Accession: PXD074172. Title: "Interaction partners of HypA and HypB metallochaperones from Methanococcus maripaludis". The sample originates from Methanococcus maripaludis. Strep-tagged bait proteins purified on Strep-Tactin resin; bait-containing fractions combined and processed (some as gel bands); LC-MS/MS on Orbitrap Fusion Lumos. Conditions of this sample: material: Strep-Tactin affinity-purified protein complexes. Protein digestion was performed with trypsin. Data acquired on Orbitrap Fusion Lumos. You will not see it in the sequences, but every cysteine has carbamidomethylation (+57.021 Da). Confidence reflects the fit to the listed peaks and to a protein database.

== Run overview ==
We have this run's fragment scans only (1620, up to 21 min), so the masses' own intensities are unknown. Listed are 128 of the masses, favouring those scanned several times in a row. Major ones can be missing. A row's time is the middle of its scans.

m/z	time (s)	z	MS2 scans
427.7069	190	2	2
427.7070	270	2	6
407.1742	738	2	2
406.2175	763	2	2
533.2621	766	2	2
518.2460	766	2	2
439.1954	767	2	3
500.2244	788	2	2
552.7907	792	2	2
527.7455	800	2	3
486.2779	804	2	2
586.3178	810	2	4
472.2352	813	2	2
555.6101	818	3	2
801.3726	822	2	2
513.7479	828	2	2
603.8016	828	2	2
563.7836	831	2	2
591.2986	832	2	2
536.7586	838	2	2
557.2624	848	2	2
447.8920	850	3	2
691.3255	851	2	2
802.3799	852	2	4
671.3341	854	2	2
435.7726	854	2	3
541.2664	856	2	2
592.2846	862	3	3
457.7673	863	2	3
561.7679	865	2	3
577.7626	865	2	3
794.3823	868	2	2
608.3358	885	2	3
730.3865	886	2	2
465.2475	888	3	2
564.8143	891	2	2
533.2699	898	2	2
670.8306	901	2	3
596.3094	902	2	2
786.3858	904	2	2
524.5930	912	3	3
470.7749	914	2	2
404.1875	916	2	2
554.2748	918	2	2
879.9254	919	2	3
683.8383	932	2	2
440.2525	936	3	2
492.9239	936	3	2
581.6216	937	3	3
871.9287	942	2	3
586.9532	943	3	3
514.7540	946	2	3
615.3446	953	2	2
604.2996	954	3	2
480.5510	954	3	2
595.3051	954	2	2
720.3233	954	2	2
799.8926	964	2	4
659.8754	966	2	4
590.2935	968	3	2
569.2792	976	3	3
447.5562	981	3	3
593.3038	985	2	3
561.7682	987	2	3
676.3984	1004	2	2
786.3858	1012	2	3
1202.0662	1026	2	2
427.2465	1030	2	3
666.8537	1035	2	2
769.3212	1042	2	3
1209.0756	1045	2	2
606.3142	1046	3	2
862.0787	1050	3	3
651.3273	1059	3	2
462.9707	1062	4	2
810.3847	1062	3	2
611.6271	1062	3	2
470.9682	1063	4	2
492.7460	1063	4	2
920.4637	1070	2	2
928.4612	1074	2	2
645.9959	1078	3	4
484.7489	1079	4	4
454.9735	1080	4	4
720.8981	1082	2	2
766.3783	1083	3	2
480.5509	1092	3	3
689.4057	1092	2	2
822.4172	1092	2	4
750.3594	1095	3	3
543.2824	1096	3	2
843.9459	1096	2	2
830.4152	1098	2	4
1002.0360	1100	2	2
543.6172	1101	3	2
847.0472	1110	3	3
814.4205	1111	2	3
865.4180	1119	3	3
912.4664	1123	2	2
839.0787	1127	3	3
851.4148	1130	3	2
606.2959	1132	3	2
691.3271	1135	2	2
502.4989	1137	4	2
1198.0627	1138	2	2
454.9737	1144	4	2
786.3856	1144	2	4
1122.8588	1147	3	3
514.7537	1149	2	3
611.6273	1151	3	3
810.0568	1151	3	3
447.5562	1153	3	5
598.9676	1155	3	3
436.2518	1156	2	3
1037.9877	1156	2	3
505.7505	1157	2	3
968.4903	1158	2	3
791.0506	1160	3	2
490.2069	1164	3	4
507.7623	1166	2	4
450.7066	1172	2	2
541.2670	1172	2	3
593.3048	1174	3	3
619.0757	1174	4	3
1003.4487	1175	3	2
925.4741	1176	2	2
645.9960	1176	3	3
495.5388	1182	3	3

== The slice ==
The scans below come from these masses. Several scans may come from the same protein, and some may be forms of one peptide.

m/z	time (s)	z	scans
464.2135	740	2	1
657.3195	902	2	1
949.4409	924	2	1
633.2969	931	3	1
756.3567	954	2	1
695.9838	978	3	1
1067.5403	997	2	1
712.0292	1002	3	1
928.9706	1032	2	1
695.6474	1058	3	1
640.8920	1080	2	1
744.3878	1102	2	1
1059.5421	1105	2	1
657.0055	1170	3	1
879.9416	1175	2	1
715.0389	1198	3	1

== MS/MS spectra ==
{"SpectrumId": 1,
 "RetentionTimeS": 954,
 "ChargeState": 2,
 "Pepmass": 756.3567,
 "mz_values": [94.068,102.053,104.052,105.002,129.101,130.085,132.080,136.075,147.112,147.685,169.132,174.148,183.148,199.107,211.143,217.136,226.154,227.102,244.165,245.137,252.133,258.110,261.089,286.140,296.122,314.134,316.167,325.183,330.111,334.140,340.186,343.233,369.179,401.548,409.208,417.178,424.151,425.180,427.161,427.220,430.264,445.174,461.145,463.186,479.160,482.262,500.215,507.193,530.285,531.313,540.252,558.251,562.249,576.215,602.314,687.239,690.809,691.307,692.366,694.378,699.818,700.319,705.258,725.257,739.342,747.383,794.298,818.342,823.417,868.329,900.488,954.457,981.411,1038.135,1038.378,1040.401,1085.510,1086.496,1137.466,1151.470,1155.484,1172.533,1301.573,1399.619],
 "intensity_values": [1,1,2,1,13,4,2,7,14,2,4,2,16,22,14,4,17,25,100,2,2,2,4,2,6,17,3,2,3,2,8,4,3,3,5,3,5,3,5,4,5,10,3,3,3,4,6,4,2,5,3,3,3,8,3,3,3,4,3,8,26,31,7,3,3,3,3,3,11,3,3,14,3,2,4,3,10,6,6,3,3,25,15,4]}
Best hit: LPESMMEYTSVPK, 99%
Protein: Fructose-1,6-bisphosphate aldolase/phosphatase (fbp, A0A7J9PSJ8)
Explained peaks: 147.11 y1 | 244.17 y2 | 343.23 y3 | 430.26 y4 | 531.31 y5 | 694.38 y6 | 823.42 y7 | 954.46 y8 | 1085.51 y9 | 1172.53 y10 | 1301.57 y11 | 699.82 y12^2 | 211.14 b2 | 340.19 b3 | 427.22 b4 | 558.25 b5 | 818.34 b7 | 981.41 b8 | 129.10 y1-H2O | 130.09 y1-NH3 | 226.15 y2-H2O | 690.81 y12-H2O^2 | 691.31 y12-NH3^2 | 409.21 b4-H2O | 540.25 b5-H2O | 1151.47 b10-H2O | 183.15 a2 | 199.11 internal PE-CO | 227.10 internal PE | 261.09 internal ME | 296.12 internal PES-H2O | 314.13 internal PES | 424.15 internal MEY | 445.17 internal PESM | 479.16 internal ESMM | 576.22 internal PESMM | 705.26 internal PESMME | 102.05 immonium E | 104.05 immonium M | 136.08 immonium Y | 700.32 y12^2+i

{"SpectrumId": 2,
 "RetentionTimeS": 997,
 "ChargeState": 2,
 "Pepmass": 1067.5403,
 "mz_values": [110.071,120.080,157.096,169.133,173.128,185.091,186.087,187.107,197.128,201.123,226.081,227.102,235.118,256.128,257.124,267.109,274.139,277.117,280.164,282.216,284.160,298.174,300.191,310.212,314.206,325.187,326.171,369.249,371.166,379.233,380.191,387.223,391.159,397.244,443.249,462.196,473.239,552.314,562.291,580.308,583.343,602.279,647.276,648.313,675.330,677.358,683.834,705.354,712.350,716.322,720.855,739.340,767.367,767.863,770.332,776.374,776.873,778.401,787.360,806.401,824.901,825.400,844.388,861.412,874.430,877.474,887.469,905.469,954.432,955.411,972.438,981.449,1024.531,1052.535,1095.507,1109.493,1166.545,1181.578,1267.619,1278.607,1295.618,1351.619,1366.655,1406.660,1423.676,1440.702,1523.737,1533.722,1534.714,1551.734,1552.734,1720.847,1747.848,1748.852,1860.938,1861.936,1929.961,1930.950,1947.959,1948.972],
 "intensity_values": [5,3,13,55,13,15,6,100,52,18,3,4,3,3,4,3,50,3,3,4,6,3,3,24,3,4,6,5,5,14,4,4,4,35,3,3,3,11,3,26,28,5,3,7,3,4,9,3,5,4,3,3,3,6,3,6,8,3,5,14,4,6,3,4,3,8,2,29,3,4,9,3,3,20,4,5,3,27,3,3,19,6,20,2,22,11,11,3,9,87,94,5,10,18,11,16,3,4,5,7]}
Best hit: TVLEHPEVFENAGQPVISPA, 99%
Protein: Uncharacterized solute-binding protein MMP1652 (MMP1652, P61618)
Explained peaks: 187.11 y2 | 274.14 y3 | 387.22 y4 | 583.34 y6 | 201.12 b2 | 314.21 b3 | 443.25 b4 | 580.31 b5 | 677.36 b6 | 806.40 b7 | 905.47 b8 | 1052.54 b9 | 1181.58 b10 | 1295.62 b11 | 648.31 b11^2 | 1366.66 b12 | 683.83 b12^2 | 1423.68 b13 | 712.35 b13^2 | 1551.73 b14 | 776.37 b14^2 | 824.90 b15^2 | 1747.85 b16 | 874.43 b16^2 | 1860.94 b17 | 1947.96 b18 | 256.13 y3-H2O | 1440.70 y14-NH3 | 562.29 b5-H2O | 887.47 b8-H2O | 1278.61 b11-NH3 | 1406.66 b13-NH3 | 1533.72 b14-H2O | 1534.71 b14-NH3 | 767.37 b14-H2O^2 | 767.86 b14-NH3^2 | 1929.96 b18-H2O | 1930.95 b18-NH3 | 173.13 a2 | 552.31 a5 | 778.40 a7 | 877.47 a8 | 1267.62 a11 | 1523.74 a14 | 157.10 internal SP-CO | 169.13 internal PV-CO | 185.09 internal SP | 186.09 internal NA | 197.13 internal PV | 227.10 internal PE | 235.12 internal HP | 257.12 internal AGQ | 267.11 internal EH | 277.12 internal FE | 280.16 internal ISP-H2O | 298.17 internal ISP | 300.19 internal VIS | 310.21 internal PVI | 325.19 internal QPV | 326.17 internal PEV | 371.17 internal NAGQ | 380.19 internal LEH | 391.16 internal FEN | 397.24 internal PVIS | 462.20 internal FENA | 473.24 internal PEVF | 602.28 internal PEVFE | 716.32 internal PEVFEN | 110.07 immonium H | 120.08 immonium F | 776.87 b14^2+i | 825.40 b15^2+i | 1552.73 b14+i | 1748.85 b16+i | 1861.94 b17+i | 1948.97 b18+i

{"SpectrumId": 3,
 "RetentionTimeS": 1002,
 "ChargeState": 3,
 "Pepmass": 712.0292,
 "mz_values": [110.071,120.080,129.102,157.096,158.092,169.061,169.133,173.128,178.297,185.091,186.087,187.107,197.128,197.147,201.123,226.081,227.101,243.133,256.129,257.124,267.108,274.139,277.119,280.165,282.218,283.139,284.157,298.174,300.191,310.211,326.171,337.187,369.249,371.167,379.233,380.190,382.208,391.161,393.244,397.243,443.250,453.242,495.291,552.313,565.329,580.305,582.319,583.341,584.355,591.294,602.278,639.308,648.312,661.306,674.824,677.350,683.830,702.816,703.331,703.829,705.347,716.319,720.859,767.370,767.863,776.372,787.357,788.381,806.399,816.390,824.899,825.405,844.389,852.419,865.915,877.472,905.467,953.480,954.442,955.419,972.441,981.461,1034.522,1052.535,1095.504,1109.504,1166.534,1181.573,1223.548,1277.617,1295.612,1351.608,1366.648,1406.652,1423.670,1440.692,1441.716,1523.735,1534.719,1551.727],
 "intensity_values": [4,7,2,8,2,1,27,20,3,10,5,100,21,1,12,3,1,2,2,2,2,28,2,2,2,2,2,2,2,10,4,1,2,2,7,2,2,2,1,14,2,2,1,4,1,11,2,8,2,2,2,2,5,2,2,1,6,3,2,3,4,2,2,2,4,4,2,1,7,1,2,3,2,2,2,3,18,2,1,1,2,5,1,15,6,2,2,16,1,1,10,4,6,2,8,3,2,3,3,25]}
Same neutral mass as scan 2, in a different charge state and at about the same time. Shared peaks include scan 2's b12^2, b13, b14, b14^2, b15^2, y2, y3 and y6.
Best hit: TVLEHPEVFENAGQPVISPA, 99%
Protein: Uncharacterized solute-binding protein MMP1652 (MMP1652, P61618)
Explained peaks: 187.11 y2 | 274.14 y3 | 583.34 y6 | 201.12 b2 | 443.25 b4 | 580.31 b5 | 677.35 b6 | 806.40 b7 | 905.47 b8 | 453.24 b8^2 | 1052.54 b9 | 1181.57 b10 | 591.29 b10^2 | 1295.61 b11 | 648.31 b11^2 | 1366.65 b12 | 683.83 b12^2 | 1423.67 b13 | 1551.73 b14 | 776.37 b14^2 | 824.90 b15^2 | 256.13 y3-H2O | 565.33 y6-H2O | 1440.69 y14-NH3 | 788.38 b7-H2O | 1034.52 b9-H2O | 1277.62 b11-H2O | 639.31 b11-H2O^2 | 674.82 b12-H2O^2 | 1406.65 b13-NH3 | 703.33 b13-H2O^2 | 703.83 b13-NH3^2 | 1534.72 b14-NH3 | 767.37 b14-H2O^2 | 767.86 b14-NH3^2 | 816.39 b15-NH3^2 | 865.92 b16-NH3^2 | 173.13 a2 | 552.31 a5 | 877.47 a8 | 1523.74 a14 | 157.10 internal SP-CO | 158.09 internal NA-CO | 169.13 internal PV-CO | 185.09 internal SP | 186.09 internal NA | 197.13 internal PV | 227.10 internal PE | 243.13 internal LE | 257.12 internal AGQ | 267.11 internal EH | 277.12 internal FE | 280.17 internal ISP-H2O | 283.14 internal GQP | 298.17 internal ISP | 300.19 internal VIS | 310.21 internal PVI | 326.17 internal PEV | 371.17 internal NAGQ | 380.19 internal LEH | 382.21 internal GQPV | 391.16 internal FEN | 397.24 internal PVIS | 602.28 internal PEVFE | 716.32 internal PEVFEN | 110.07 immonium H | 120.08 immonium F | 825.41 b15^2+i

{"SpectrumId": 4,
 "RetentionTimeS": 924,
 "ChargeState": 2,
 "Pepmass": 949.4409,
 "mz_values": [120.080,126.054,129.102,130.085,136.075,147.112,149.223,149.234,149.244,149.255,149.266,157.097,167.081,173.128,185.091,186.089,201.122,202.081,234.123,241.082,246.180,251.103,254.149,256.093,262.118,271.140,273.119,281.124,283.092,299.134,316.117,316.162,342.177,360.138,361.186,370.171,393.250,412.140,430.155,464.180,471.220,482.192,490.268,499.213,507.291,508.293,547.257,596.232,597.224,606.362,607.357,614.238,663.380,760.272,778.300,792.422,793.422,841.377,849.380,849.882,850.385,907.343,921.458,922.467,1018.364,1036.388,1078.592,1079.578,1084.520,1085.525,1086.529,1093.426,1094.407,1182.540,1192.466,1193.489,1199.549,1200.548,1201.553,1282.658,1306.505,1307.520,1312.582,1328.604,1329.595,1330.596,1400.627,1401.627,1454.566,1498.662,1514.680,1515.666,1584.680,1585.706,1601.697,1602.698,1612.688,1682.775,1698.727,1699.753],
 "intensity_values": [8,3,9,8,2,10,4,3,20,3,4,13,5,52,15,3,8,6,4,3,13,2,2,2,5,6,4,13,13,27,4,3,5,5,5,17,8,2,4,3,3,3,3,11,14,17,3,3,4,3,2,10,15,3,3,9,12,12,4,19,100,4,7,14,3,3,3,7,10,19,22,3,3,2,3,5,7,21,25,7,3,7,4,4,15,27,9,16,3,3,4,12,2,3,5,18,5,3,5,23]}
Best hit: TVPSNAEDYEEGVNFVK, 99%
Protein: Uncharacterized solute-binding protein MMP1652 (MMP1652, P61618)
Explained peaks: 147.11 y1 | 246.18 y2 | 393.25 y3 | 507.29 y4 | 606.36 y5 | 663.38 y6 | 792.42 y7 | 921.46 y8 | 1084.52 y9 | 1199.55 y10 | 1328.60 y11 | 849.38 y15^2 | 201.12 b2 | 129.10 y1-H2O | 130.09 y1-NH3 | 490.27 y4-NH3 | 1182.54 y10-NH3 | 173.13 a2 | 271.14 internal GVN | 273.12 internal SNA | 281.12 internal PSN-H2O | 299.13 internal PSN | 361.19 internal VNF | 370.17 internal PSNA | 430.16 internal NAED | 499.21 internal PSNAE | 614.24 internal PSNAED | 120.08 immonium F | 136.08 immonium Y

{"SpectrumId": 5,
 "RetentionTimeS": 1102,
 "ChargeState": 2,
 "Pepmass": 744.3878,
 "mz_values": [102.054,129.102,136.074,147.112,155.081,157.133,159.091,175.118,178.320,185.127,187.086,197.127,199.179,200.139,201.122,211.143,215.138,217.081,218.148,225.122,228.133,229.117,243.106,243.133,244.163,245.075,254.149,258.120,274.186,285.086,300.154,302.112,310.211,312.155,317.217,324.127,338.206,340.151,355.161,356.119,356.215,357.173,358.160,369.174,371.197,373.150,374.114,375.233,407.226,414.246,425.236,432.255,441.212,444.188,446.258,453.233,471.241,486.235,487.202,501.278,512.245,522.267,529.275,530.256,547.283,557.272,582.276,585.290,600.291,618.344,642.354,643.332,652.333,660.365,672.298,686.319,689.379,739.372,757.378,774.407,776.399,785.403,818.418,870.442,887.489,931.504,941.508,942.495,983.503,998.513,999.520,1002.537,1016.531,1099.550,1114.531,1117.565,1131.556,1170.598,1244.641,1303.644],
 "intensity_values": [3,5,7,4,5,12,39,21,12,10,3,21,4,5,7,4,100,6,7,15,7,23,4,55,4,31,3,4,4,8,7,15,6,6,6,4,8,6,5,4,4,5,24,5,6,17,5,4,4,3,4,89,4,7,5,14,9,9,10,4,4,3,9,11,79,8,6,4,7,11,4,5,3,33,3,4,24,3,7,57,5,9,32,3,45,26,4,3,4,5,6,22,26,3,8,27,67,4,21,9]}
Best hit: LAWDALEAATEVAK, 99%
Protein: Fructose-1,6-bisphosphate aldolase/phosphatase (fbp, A0A7J9PSJ8)
Explained peaks: 147.11 y1 | 218.15 y2 | 317.22 y3 | 446.26 y4 | 618.34 y6 | 689.38 y7 | 818.42 y8 | 931.50 y9 | 1002.54 y10 | 1117.57 y11 | 1303.64 y12 | 652.33 y12^2 | 185.13 b2 | 486.24 b4 | 557.27 b5 | 870.44 b8 | 129.10 y1-H2O | 200.14 y2-H2O | 201.12 y2-NH3 | 1099.55 y11-H2O | 157.13 a2 | 529.28 a5 | 300.15 internal DAL | 373.15 internal AWD | 444.19 internal AWDA | 102.05 immonium E | 159.09 immonium W

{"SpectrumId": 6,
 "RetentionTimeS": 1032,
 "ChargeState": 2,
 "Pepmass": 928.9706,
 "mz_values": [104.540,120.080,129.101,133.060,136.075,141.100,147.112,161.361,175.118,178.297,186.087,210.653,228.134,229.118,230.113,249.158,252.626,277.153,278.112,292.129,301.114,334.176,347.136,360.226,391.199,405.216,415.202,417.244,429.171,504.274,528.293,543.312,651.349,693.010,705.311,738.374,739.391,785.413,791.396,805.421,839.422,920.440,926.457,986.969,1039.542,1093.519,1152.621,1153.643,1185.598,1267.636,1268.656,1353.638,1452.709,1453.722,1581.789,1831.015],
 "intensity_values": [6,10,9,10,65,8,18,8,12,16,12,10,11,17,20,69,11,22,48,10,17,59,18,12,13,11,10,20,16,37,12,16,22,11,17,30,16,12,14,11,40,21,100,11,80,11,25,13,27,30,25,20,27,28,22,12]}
Best hit: LYGAGQDLLSTSFSGNVK, 99%
Protein: Fructose-1,6-bisphosphate aldolase/phosphatase (fbp, A0A7J9PSJ8)
Explained peaks: 147.11 y1 | 360.23 y3 | 417.24 y4 | 504.27 y5 | 651.35 y6 | 738.37 y7 | 839.42 y8 | 926.46 y9 | 1039.54 y10 | 1152.62 y11 | 1267.64 y12 | 1452.71 y14 | 277.15 b2 | 334.18 b3 | 405.22 b4 | 705.31 b7 | 129.10 y1-H2O | 249.16 a2 | 186.09 internal GQ | 229.12 internal DL | 292.13 internal YGA | 301.11 internal GQD | 120.08 immonium F | 136.08 immonium Y | 1453.72 y14+i

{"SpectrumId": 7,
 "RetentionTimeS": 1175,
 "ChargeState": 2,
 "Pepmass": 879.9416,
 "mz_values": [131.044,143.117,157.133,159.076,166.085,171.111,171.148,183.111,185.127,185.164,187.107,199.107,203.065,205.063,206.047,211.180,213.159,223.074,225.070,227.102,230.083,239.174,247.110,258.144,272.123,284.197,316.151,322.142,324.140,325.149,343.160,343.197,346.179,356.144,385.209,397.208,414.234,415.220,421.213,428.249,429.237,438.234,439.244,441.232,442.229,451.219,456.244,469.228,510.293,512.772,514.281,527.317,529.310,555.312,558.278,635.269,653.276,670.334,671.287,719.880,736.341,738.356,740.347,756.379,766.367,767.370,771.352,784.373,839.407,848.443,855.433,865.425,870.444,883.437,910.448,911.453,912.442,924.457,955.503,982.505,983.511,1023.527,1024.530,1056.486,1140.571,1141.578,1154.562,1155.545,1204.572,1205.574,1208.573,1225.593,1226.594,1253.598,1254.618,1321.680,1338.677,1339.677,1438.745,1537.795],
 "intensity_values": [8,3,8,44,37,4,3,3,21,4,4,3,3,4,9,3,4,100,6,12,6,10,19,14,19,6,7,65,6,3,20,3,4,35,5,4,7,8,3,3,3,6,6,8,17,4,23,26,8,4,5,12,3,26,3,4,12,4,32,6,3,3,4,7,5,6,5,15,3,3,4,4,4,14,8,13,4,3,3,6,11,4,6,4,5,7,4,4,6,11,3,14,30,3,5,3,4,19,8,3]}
Best hit: IAVGDVPEEISDLVVM(+15.99)G, 99%
Protein: Uncharacterized solute-binding protein MMP1652 (MMP1652, P61618)
Explained peaks: 223.07 y2 | 322.14 y3 | 421.21 y4 | 1204.57 y11 | 185.13 b2 | 284.20 b3 | 456.24 b5 | 555.31 b6 | 910.45 b9 | 1023.53 b10 | 1225.59 b12 | 1338.68 b13 | 159.08 y2-CH4SO | 205.06 y2-H2O | 258.14 y3-CH4SO | 1140.57 y11-CH4SO | 438.23 b5-H2O | 157.13 a2 | 428.25 a5 | 527.32 a6 | 272.12 internal VGD | 316.15 internal ISD | 343.16 internal AVGD | 346.18 internal VVM(+15.99) | 356.14 internal PEE | 415.22 internal SDLV | 469.23 internal PEEI | 671.29 internal PEEISD | 1024.53 b10+i | 1141.58 y11-CH4SO+i

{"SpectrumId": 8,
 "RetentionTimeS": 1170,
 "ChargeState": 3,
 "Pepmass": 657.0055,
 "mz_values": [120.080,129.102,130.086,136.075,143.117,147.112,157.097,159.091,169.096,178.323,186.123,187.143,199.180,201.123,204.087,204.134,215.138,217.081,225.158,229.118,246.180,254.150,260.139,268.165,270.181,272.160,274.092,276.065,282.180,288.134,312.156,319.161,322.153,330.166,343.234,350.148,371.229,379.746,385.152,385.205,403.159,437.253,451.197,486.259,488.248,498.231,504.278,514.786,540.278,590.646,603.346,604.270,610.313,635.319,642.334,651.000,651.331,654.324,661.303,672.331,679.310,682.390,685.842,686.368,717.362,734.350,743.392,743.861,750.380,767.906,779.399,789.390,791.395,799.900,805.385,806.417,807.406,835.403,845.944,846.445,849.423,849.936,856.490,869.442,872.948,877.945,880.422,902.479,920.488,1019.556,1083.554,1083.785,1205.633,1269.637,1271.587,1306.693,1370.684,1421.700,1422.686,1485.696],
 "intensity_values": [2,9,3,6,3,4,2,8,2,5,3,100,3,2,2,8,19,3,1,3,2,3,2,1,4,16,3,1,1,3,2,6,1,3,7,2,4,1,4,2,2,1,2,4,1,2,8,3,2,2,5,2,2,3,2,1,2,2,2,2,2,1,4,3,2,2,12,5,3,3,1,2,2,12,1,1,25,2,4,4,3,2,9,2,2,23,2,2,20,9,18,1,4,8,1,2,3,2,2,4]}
Best hit: no reliable match

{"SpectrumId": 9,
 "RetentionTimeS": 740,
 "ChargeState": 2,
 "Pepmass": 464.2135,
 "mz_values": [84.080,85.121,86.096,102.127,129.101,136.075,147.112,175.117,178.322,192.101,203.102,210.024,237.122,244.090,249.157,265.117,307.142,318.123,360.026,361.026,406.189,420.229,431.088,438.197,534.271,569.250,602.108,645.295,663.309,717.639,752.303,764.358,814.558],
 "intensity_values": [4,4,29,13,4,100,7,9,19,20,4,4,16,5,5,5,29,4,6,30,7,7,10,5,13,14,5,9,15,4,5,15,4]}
Best hit: YTENICK, 98%
Protein: Aspartate/methionine/tyrosine aminotransferase (HNP85_001108, A0A7J9P335)
Explained peaks: 147.11 y1 | 307.14 y2 | 420.23 y3 | 534.27 y4 | 663.31 y5 | 764.36 y6 | 265.12 b2 | 129.10 y1-H2O | 645.30 y5-H2O | 237.12 a2 | 244.09 internal EN | 84.08 immonium K-NH3 | 86.10 immonium L/I | 136.08 immonium Y

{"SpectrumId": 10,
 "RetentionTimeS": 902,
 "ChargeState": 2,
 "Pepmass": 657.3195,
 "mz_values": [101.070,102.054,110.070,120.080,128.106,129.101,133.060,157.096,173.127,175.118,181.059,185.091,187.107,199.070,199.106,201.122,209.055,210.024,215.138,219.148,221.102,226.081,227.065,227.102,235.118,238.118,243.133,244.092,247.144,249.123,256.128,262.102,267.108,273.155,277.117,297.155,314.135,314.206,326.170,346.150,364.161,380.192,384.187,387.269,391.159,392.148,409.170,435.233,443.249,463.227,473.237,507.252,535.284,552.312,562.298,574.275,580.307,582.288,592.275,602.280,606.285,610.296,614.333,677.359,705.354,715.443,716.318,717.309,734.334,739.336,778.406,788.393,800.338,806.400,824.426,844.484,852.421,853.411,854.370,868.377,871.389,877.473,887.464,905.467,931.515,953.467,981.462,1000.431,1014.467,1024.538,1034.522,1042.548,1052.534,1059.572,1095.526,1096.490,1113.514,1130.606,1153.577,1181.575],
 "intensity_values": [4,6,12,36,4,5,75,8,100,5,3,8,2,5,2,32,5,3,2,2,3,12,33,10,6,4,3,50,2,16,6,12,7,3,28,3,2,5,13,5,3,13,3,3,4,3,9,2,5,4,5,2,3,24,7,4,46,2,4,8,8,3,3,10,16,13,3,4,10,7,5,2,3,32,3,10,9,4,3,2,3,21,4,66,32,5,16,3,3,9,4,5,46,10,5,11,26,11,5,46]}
Compared with scan 3, the neutral mass is about 820.44 Da lighter. The peaks in common include that scan's b2, b4, b5, b6, b7, b8, b9 and b10.
Best hit: TVLEHPEVFEN, 99%
Protein: Uncharacterized solute-binding protein MMP1652 (MMP1652, P61618)
Explained peaks: 133.06 y1 | 262.10 y2 | 409.17 y3 | 734.33 y6 | 871.39 y7 | 1000.43 y8 | 1113.51 y9 | 201.12 b2 | 314.21 b3 | 443.25 b4 | 580.31 b5 | 677.36 b6 | 806.40 b7 | 905.47 b8 | 1052.53 b9 | 1181.58 b10 | 244.09 y2-H2O | 391.16 y3-H2O | 392.15 y3-NH3 | 716.32 y6-H2O | 717.31 y6-NH3 | 854.37 y7-NH3 | 1096.49 y9-NH3 | 562.30 b5-H2O | 788.39 b7-H2O | 887.46 b8-H2O | 1034.52 b9-H2O | 582.29 b10-H2O^2 | 173.13 a2 | 552.31 a5 | 778.41 a7 | 877.47 a8 | 1024.54 a9 | 1153.58 a10 | 199.11 internal PE-CO | 215.14 internal LE-CO | 219.15 internal VF-CO | 227.10 internal PE | 235.12 internal HP | 243.13 internal LE | 247.14 internal VF | 249.12 internal FE-CO | 267.11 internal EH | 277.12 internal FE | 326.17 internal PEV | 346.15 internal EHP-H2O | 364.16 internal EHP | 380.19 internal LEH | 463.23 internal HPEV | 473.24 internal PEVF | 602.28 internal PEVFE | 102.05 immonium E | 110.07 immonium H | 120.08 immonium F

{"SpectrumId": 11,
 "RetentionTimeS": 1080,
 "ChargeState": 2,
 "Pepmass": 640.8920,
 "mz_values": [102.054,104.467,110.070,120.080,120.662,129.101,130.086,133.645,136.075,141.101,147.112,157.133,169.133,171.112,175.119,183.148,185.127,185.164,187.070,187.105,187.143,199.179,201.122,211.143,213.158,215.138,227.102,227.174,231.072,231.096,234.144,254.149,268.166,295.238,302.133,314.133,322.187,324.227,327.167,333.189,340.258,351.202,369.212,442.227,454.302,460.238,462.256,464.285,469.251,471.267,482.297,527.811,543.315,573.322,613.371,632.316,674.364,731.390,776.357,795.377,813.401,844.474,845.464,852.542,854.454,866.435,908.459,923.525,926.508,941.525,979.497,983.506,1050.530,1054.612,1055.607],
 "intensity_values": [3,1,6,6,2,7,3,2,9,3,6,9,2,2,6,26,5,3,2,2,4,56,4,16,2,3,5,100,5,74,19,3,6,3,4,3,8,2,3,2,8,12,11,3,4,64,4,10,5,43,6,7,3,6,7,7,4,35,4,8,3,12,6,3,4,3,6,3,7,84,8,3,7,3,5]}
Best hit: LLIPLGTIPESK, 99%
Protein: A-type ATP synthase subunit C (atpC, A0A2L1CCT0)
Explained peaks: 147.11 y1 | 234.14 y2 | 460.24 y4 | 573.32 y5 | 674.36 y6 | 731.39 y7 | 844.47 y8 | 941.53 y9 | 471.27 y9^2 | 1054.61 y10 | 527.81 y10^2 | 227.17 b2 | 340.26 b3 | 129.10 y1-H2O | 130.09 y1-NH3 | 442.23 y4-H2O | 923.53 y9-H2O | 199.18 a2 | 171.11 internal LG | 183.15 internal IP-CO | 187.14 internal TI-CO | 211.14 internal IP | 215.14 internal TI | 227.10 internal PE | 268.17 internal PLG | 314.13 internal PES | 324.23 internal LIP | 369.21 internal PLGT | 482.30 internal PLGTI | 102.05 immonium E

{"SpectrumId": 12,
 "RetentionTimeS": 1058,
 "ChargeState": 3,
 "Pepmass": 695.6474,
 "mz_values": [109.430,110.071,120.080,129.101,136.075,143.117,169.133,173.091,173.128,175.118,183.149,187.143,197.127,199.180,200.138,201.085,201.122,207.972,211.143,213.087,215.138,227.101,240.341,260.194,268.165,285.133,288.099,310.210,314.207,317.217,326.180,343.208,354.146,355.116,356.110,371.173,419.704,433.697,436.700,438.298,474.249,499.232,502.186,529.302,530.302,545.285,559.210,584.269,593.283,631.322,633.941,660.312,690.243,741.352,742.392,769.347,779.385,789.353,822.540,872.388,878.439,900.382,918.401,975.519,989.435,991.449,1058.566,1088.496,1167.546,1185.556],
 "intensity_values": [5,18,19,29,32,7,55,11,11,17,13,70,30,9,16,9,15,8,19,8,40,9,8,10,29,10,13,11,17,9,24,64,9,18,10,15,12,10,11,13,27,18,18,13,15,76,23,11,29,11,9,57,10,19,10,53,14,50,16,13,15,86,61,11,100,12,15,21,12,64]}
Best hit: GCHFGPIMPVAEEDAMPAR, 99%
Protein: Fructose-1,6-bisphosphate aldolase/phosphatase (fbp, A0A7J9PSJ8)
Explained peaks: 175.12 y1 | 343.21 y3 | 474.25 y4 | 545.29 y5 | 660.31 y6 | 789.35 y7 | 918.40 y8 | 989.44 y9 | 1088.50 y10 | 1185.56 y11 | 593.28 y11^2 | 355.12 b3 | 502.19 b4 | 559.21 b5 | 769.35 b7 | 900.38 b8 | 499.23 b9^2 | 1167.55 b11 | 584.27 b11^2 | 326.18 y3-NH3 | 741.35 a7 | 872.39 a8 | 169.13 internal PV-CO | 173.09 internal AE-CO | 183.15 internal PI-CO | 197.13 internal PV | 201.09 internal AE | 211.14 internal PI | 268.17 internal GPI | 285.13 internal HF | 371.17 internal AMPA | 110.07 immonium H | 120.08 immonium F

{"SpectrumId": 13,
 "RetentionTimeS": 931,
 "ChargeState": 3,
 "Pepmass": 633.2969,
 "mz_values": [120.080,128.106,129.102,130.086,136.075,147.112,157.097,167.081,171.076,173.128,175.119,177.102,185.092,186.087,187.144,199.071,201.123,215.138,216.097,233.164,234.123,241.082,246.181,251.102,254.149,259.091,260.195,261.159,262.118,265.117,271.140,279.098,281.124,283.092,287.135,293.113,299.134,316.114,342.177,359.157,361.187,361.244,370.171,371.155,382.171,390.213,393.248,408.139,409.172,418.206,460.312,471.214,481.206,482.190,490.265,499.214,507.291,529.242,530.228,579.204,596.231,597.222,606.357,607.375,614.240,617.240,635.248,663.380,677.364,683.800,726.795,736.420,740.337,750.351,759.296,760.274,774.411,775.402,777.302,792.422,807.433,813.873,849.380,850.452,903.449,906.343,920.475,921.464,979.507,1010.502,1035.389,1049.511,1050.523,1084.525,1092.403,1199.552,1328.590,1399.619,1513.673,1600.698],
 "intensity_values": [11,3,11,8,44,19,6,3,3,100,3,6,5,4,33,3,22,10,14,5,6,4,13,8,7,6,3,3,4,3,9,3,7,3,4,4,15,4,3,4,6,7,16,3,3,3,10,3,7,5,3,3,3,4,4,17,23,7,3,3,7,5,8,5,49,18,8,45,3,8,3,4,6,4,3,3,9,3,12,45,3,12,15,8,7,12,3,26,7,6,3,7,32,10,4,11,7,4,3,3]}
The same neutral mass as scan 4, in a different charge state and at about the same time. The peaks in common include that scan's y5, y6, y7, y8, y9, y10, y11 and y15^2.
Best hit: TVPSNAEDYEEGVNFVK, 99%
Protein: Uncharacterized solute-binding protein MMP1652 (MMP1652, P61618)
Explained peaks: 147.11 y1 | 246.18 y2 | 393.25 y3 | 507.29 y4 | 254.15 y4^2 | 606.36 y5 | 663.38 y6 | 792.42 y7 | 921.46 y8 | 1084.53 y9 | 1199.55 y10 | 1328.59 y11 | 1513.67 y13 | 1600.70 y14 | 849.38 y15^2 | 201.12 b2 | 129.10 y1-H2O | 130.09 y1-NH3 | 490.27 y4-NH3 | 774.41 y7-H2O | 775.40 y7-NH3 | 903.45 y8-H2O | 173.13 a2 | 157.10 internal GV | 167.08 internal PS-H2O | 185.09 internal PS | 186.09 internal NA | 234.12 internal NF-CO | 241.08 internal EE-H2O | 251.10 internal DY-CO | 259.09 internal EE | 262.12 internal NF | 265.12 internal YE-CO | 271.14 internal GVN | 279.10 internal DY | 281.12 internal PSN-H2O | 293.11 internal YE | 299.13 internal PSN | 316.11 internal AED | 361.19 internal VNF | 370.17 internal PSNA | 408.14 internal EDY | 418.21 internal GVNF | 499.21 internal PSNAE | 614.24 internal PSNAED | 120.08 immonium F | 136.08 immonium Y

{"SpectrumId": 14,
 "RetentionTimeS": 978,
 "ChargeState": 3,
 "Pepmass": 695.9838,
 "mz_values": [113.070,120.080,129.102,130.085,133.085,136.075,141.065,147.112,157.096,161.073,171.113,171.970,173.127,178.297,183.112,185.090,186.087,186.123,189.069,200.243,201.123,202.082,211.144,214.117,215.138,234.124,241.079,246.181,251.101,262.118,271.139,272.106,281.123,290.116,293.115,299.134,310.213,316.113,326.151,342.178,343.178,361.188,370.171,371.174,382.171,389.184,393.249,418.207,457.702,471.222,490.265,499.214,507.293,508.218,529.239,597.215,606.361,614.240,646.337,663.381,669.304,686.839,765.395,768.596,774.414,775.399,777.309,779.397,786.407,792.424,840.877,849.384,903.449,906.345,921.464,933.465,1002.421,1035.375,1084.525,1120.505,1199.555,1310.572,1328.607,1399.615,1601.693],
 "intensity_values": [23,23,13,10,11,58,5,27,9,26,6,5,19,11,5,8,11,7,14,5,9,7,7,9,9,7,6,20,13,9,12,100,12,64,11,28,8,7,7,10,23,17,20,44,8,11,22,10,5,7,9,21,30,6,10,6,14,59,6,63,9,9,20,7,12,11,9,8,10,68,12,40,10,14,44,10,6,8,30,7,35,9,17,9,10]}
Compared with scan 13, this peptide measures about 188.06 Da heavier. Shared peaks include that scan's y5, y6, y7, y8, y9, y10, y11 and y15^2. Shifted by that mass: scan 13's b2 to 389.18 (b4 here).
Best hit: GMTVPSNAEDYEEGVNFVK, 99%
Protein: Uncharacterized solute-binding protein MMP1652 (MMP1652, P61618)
Explained peaks: 147.11 y1 | 246.18 y2 | 393.25 y3 | 507.29 y4 | 606.36 y5 | 663.38 y6 | 792.42 y7 | 921.46 y8 | 1084.53 y9 | 1199.56 y10 | 1328.61 y11 | 849.38 y15^2 | 189.07 b2 | 290.12 b3 | 389.18 b4 | 1002.42 b10 | 129.10 y1-H2O | 130.09 y1-NH3 | 490.27 y4-NH3 | 774.41 y7-H2O | 775.40 y7-NH3 | 903.45 y8-H2O | 840.88 y15-NH3^2 | 272.11 b3-H2O | 371.17 b4-H2O | 669.30 b7-H2O | 161.07 a2 | 361.19 a4 | 157.10 internal GV | 173.13 internal TV-CO | 183.11 internal TV-H2O | 185.09 internal PS | 186.09 internal NA | 186.12 internal VN-CO | 201.12 internal TV | 202.08 internal SN | 214.12 internal VN | 234.12 internal NF-CO | 262.12 internal NF | 271.14 internal GVN | 281.12 internal PSN-H2O | 293.12 internal YE | 299.13 internal PSN | 316.11 internal AED | 370.17 internal PSNA | 418.21 internal GVNF | 499.21 internal PSNAE | 614.24 internal PSNAED | 120.08 immonium F | 136.08 immonium Y

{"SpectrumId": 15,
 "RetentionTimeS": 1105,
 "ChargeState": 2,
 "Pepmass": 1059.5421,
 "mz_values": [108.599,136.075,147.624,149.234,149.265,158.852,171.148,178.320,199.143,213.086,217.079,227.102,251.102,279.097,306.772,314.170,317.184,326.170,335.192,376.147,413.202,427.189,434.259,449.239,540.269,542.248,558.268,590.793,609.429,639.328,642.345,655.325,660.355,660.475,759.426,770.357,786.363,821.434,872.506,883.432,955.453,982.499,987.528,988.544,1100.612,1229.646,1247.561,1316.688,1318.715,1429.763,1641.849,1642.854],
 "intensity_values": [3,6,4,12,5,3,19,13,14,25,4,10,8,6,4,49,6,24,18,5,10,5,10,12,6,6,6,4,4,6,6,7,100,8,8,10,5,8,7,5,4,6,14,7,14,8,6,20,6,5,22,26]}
Best hit: VVDYPDISEIDLVPEVSTK, 99%
Protein: Carbamoyl phosphate synthase small chain (carA, Q6LWW5)
Explained peaks: 335.19 y3 | 434.26 y4 | 660.36 y6 | 759.43 y7 | 872.51 y8 | 987.53 y9 | 1100.61 y10 | 1229.65 y11 | 1316.69 y12 | 1429.76 y13 | 1641.85 y15 | 821.43 y15^2 | 199.14 b2 | 314.17 b3 | 317.18 y3-H2O | 642.35 y6-H2O | 171.15 a2 | 213.09 internal PD | 217.08 internal SE | 227.10 internal PE | 251.10 internal DY-CO | 279.10 internal DY | 326.17 internal PDI | 376.15 internal DYP | 413.20 internal PDIS | 655.33 internal PDISEI | 136.08 immonium Y | 1642.85 y15+i

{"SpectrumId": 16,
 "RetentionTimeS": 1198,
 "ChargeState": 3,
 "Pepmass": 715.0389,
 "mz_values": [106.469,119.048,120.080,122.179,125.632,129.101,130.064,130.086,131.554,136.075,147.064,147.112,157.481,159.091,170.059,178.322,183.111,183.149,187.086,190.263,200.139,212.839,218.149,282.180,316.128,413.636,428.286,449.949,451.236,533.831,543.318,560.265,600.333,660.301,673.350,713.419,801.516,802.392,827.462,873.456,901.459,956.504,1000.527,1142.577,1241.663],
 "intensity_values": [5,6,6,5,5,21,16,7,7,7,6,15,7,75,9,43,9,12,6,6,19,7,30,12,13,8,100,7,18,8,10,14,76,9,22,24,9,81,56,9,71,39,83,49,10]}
Best hit: KAESSGLEVVWENIGDPIAK selected as M+1, 99%
Protein: Aspartate/methionine/tyrosine aminotransferase (HNP85_001108, A0A7J9P335)
Explained peaks: 147.11 y1 | 218.15 y2 | 428.29 y4 | 600.33 y6 | 713.42 y7 | 827.46 y8 | 956.50 y9 | 1142.58 y10 | 200.14 b2 | 560.27 b6 | 673.35 b7 | 802.39 b8 | 901.46 b9 | 451.24 b9^2 | 1000.53 b10 | 129.10 y1-H2O | 130.09 y1-NH3 | 183.11 b2-NH3 | 282.18 internal PIA | 316.13 internal WE | 159.09 immonium W

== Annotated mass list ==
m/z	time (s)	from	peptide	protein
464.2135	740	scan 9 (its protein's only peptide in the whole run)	YTENICK	Aspartate/methionine/tyrosine aminotransferase (A0A7J9P335) (rests on one peptide)
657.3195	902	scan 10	TVLEHPEVFEN	MMP1652
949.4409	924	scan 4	TVPSNAEDYEEGVNFVK	MMP1652
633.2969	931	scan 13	TVPSNAEDYEEGVNFVK	MMP1652
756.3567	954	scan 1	LPESMMEYTSVPK	fbp
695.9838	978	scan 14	GMTVPSNAEDYEEGVNFVK	MMP1652
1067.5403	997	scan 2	TVLEHPEVFENAGQPVISPA	MMP1652
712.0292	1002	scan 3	TVLEHPEVFENAGQPVISPA	MMP1652
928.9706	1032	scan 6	LYGAGQDLLSTSFSGNVK	fbp
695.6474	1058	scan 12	GCHFGPIMPVAEEDAMPAR	fbp
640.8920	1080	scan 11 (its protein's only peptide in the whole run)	LLIPLGTIPESK	atpC (rests on one peptide)
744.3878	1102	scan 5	LAWDALEAATEVAK	fbp
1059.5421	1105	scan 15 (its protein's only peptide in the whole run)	VVDYPDISEIDLVPEVSTK	carA (rests on one peptide)
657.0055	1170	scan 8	not assigned	-
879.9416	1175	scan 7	IAVGDVPEEISDLVVM(+15.99)G	MMP1652
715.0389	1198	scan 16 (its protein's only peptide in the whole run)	KAESSGLEVVWENIGDPIAK selected as M+1	Aspartate/methionine/tyrosine aminotransferase (A0A7J9P335) (rests on one peptide)

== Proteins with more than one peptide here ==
- Scans 1, 5, 6 and 12: 4 peptides of Fructose-1,6-bisphosphate aldolase/phosphatase (fbp, A0A7J9PSJ8). These scans cover residues 73-86, 90-107, 267-285 and 341-353 of its 383 residues.
- Scans 2, 3, 4, 7, 10, 13 and 14: 5 peptides of Uncharacterized solute-binding protein MMP1652 (MMP1652, P61618). These scans cover residues 277-332 of its 332 residues.
- Scans 9 and 16: 2 peptides of Aspartate/methionine/tyrosine aminotransferase (HNP85_001108, A0A7J9P335). These scans cover residues 26-45 and 269-275 of its 434 residues.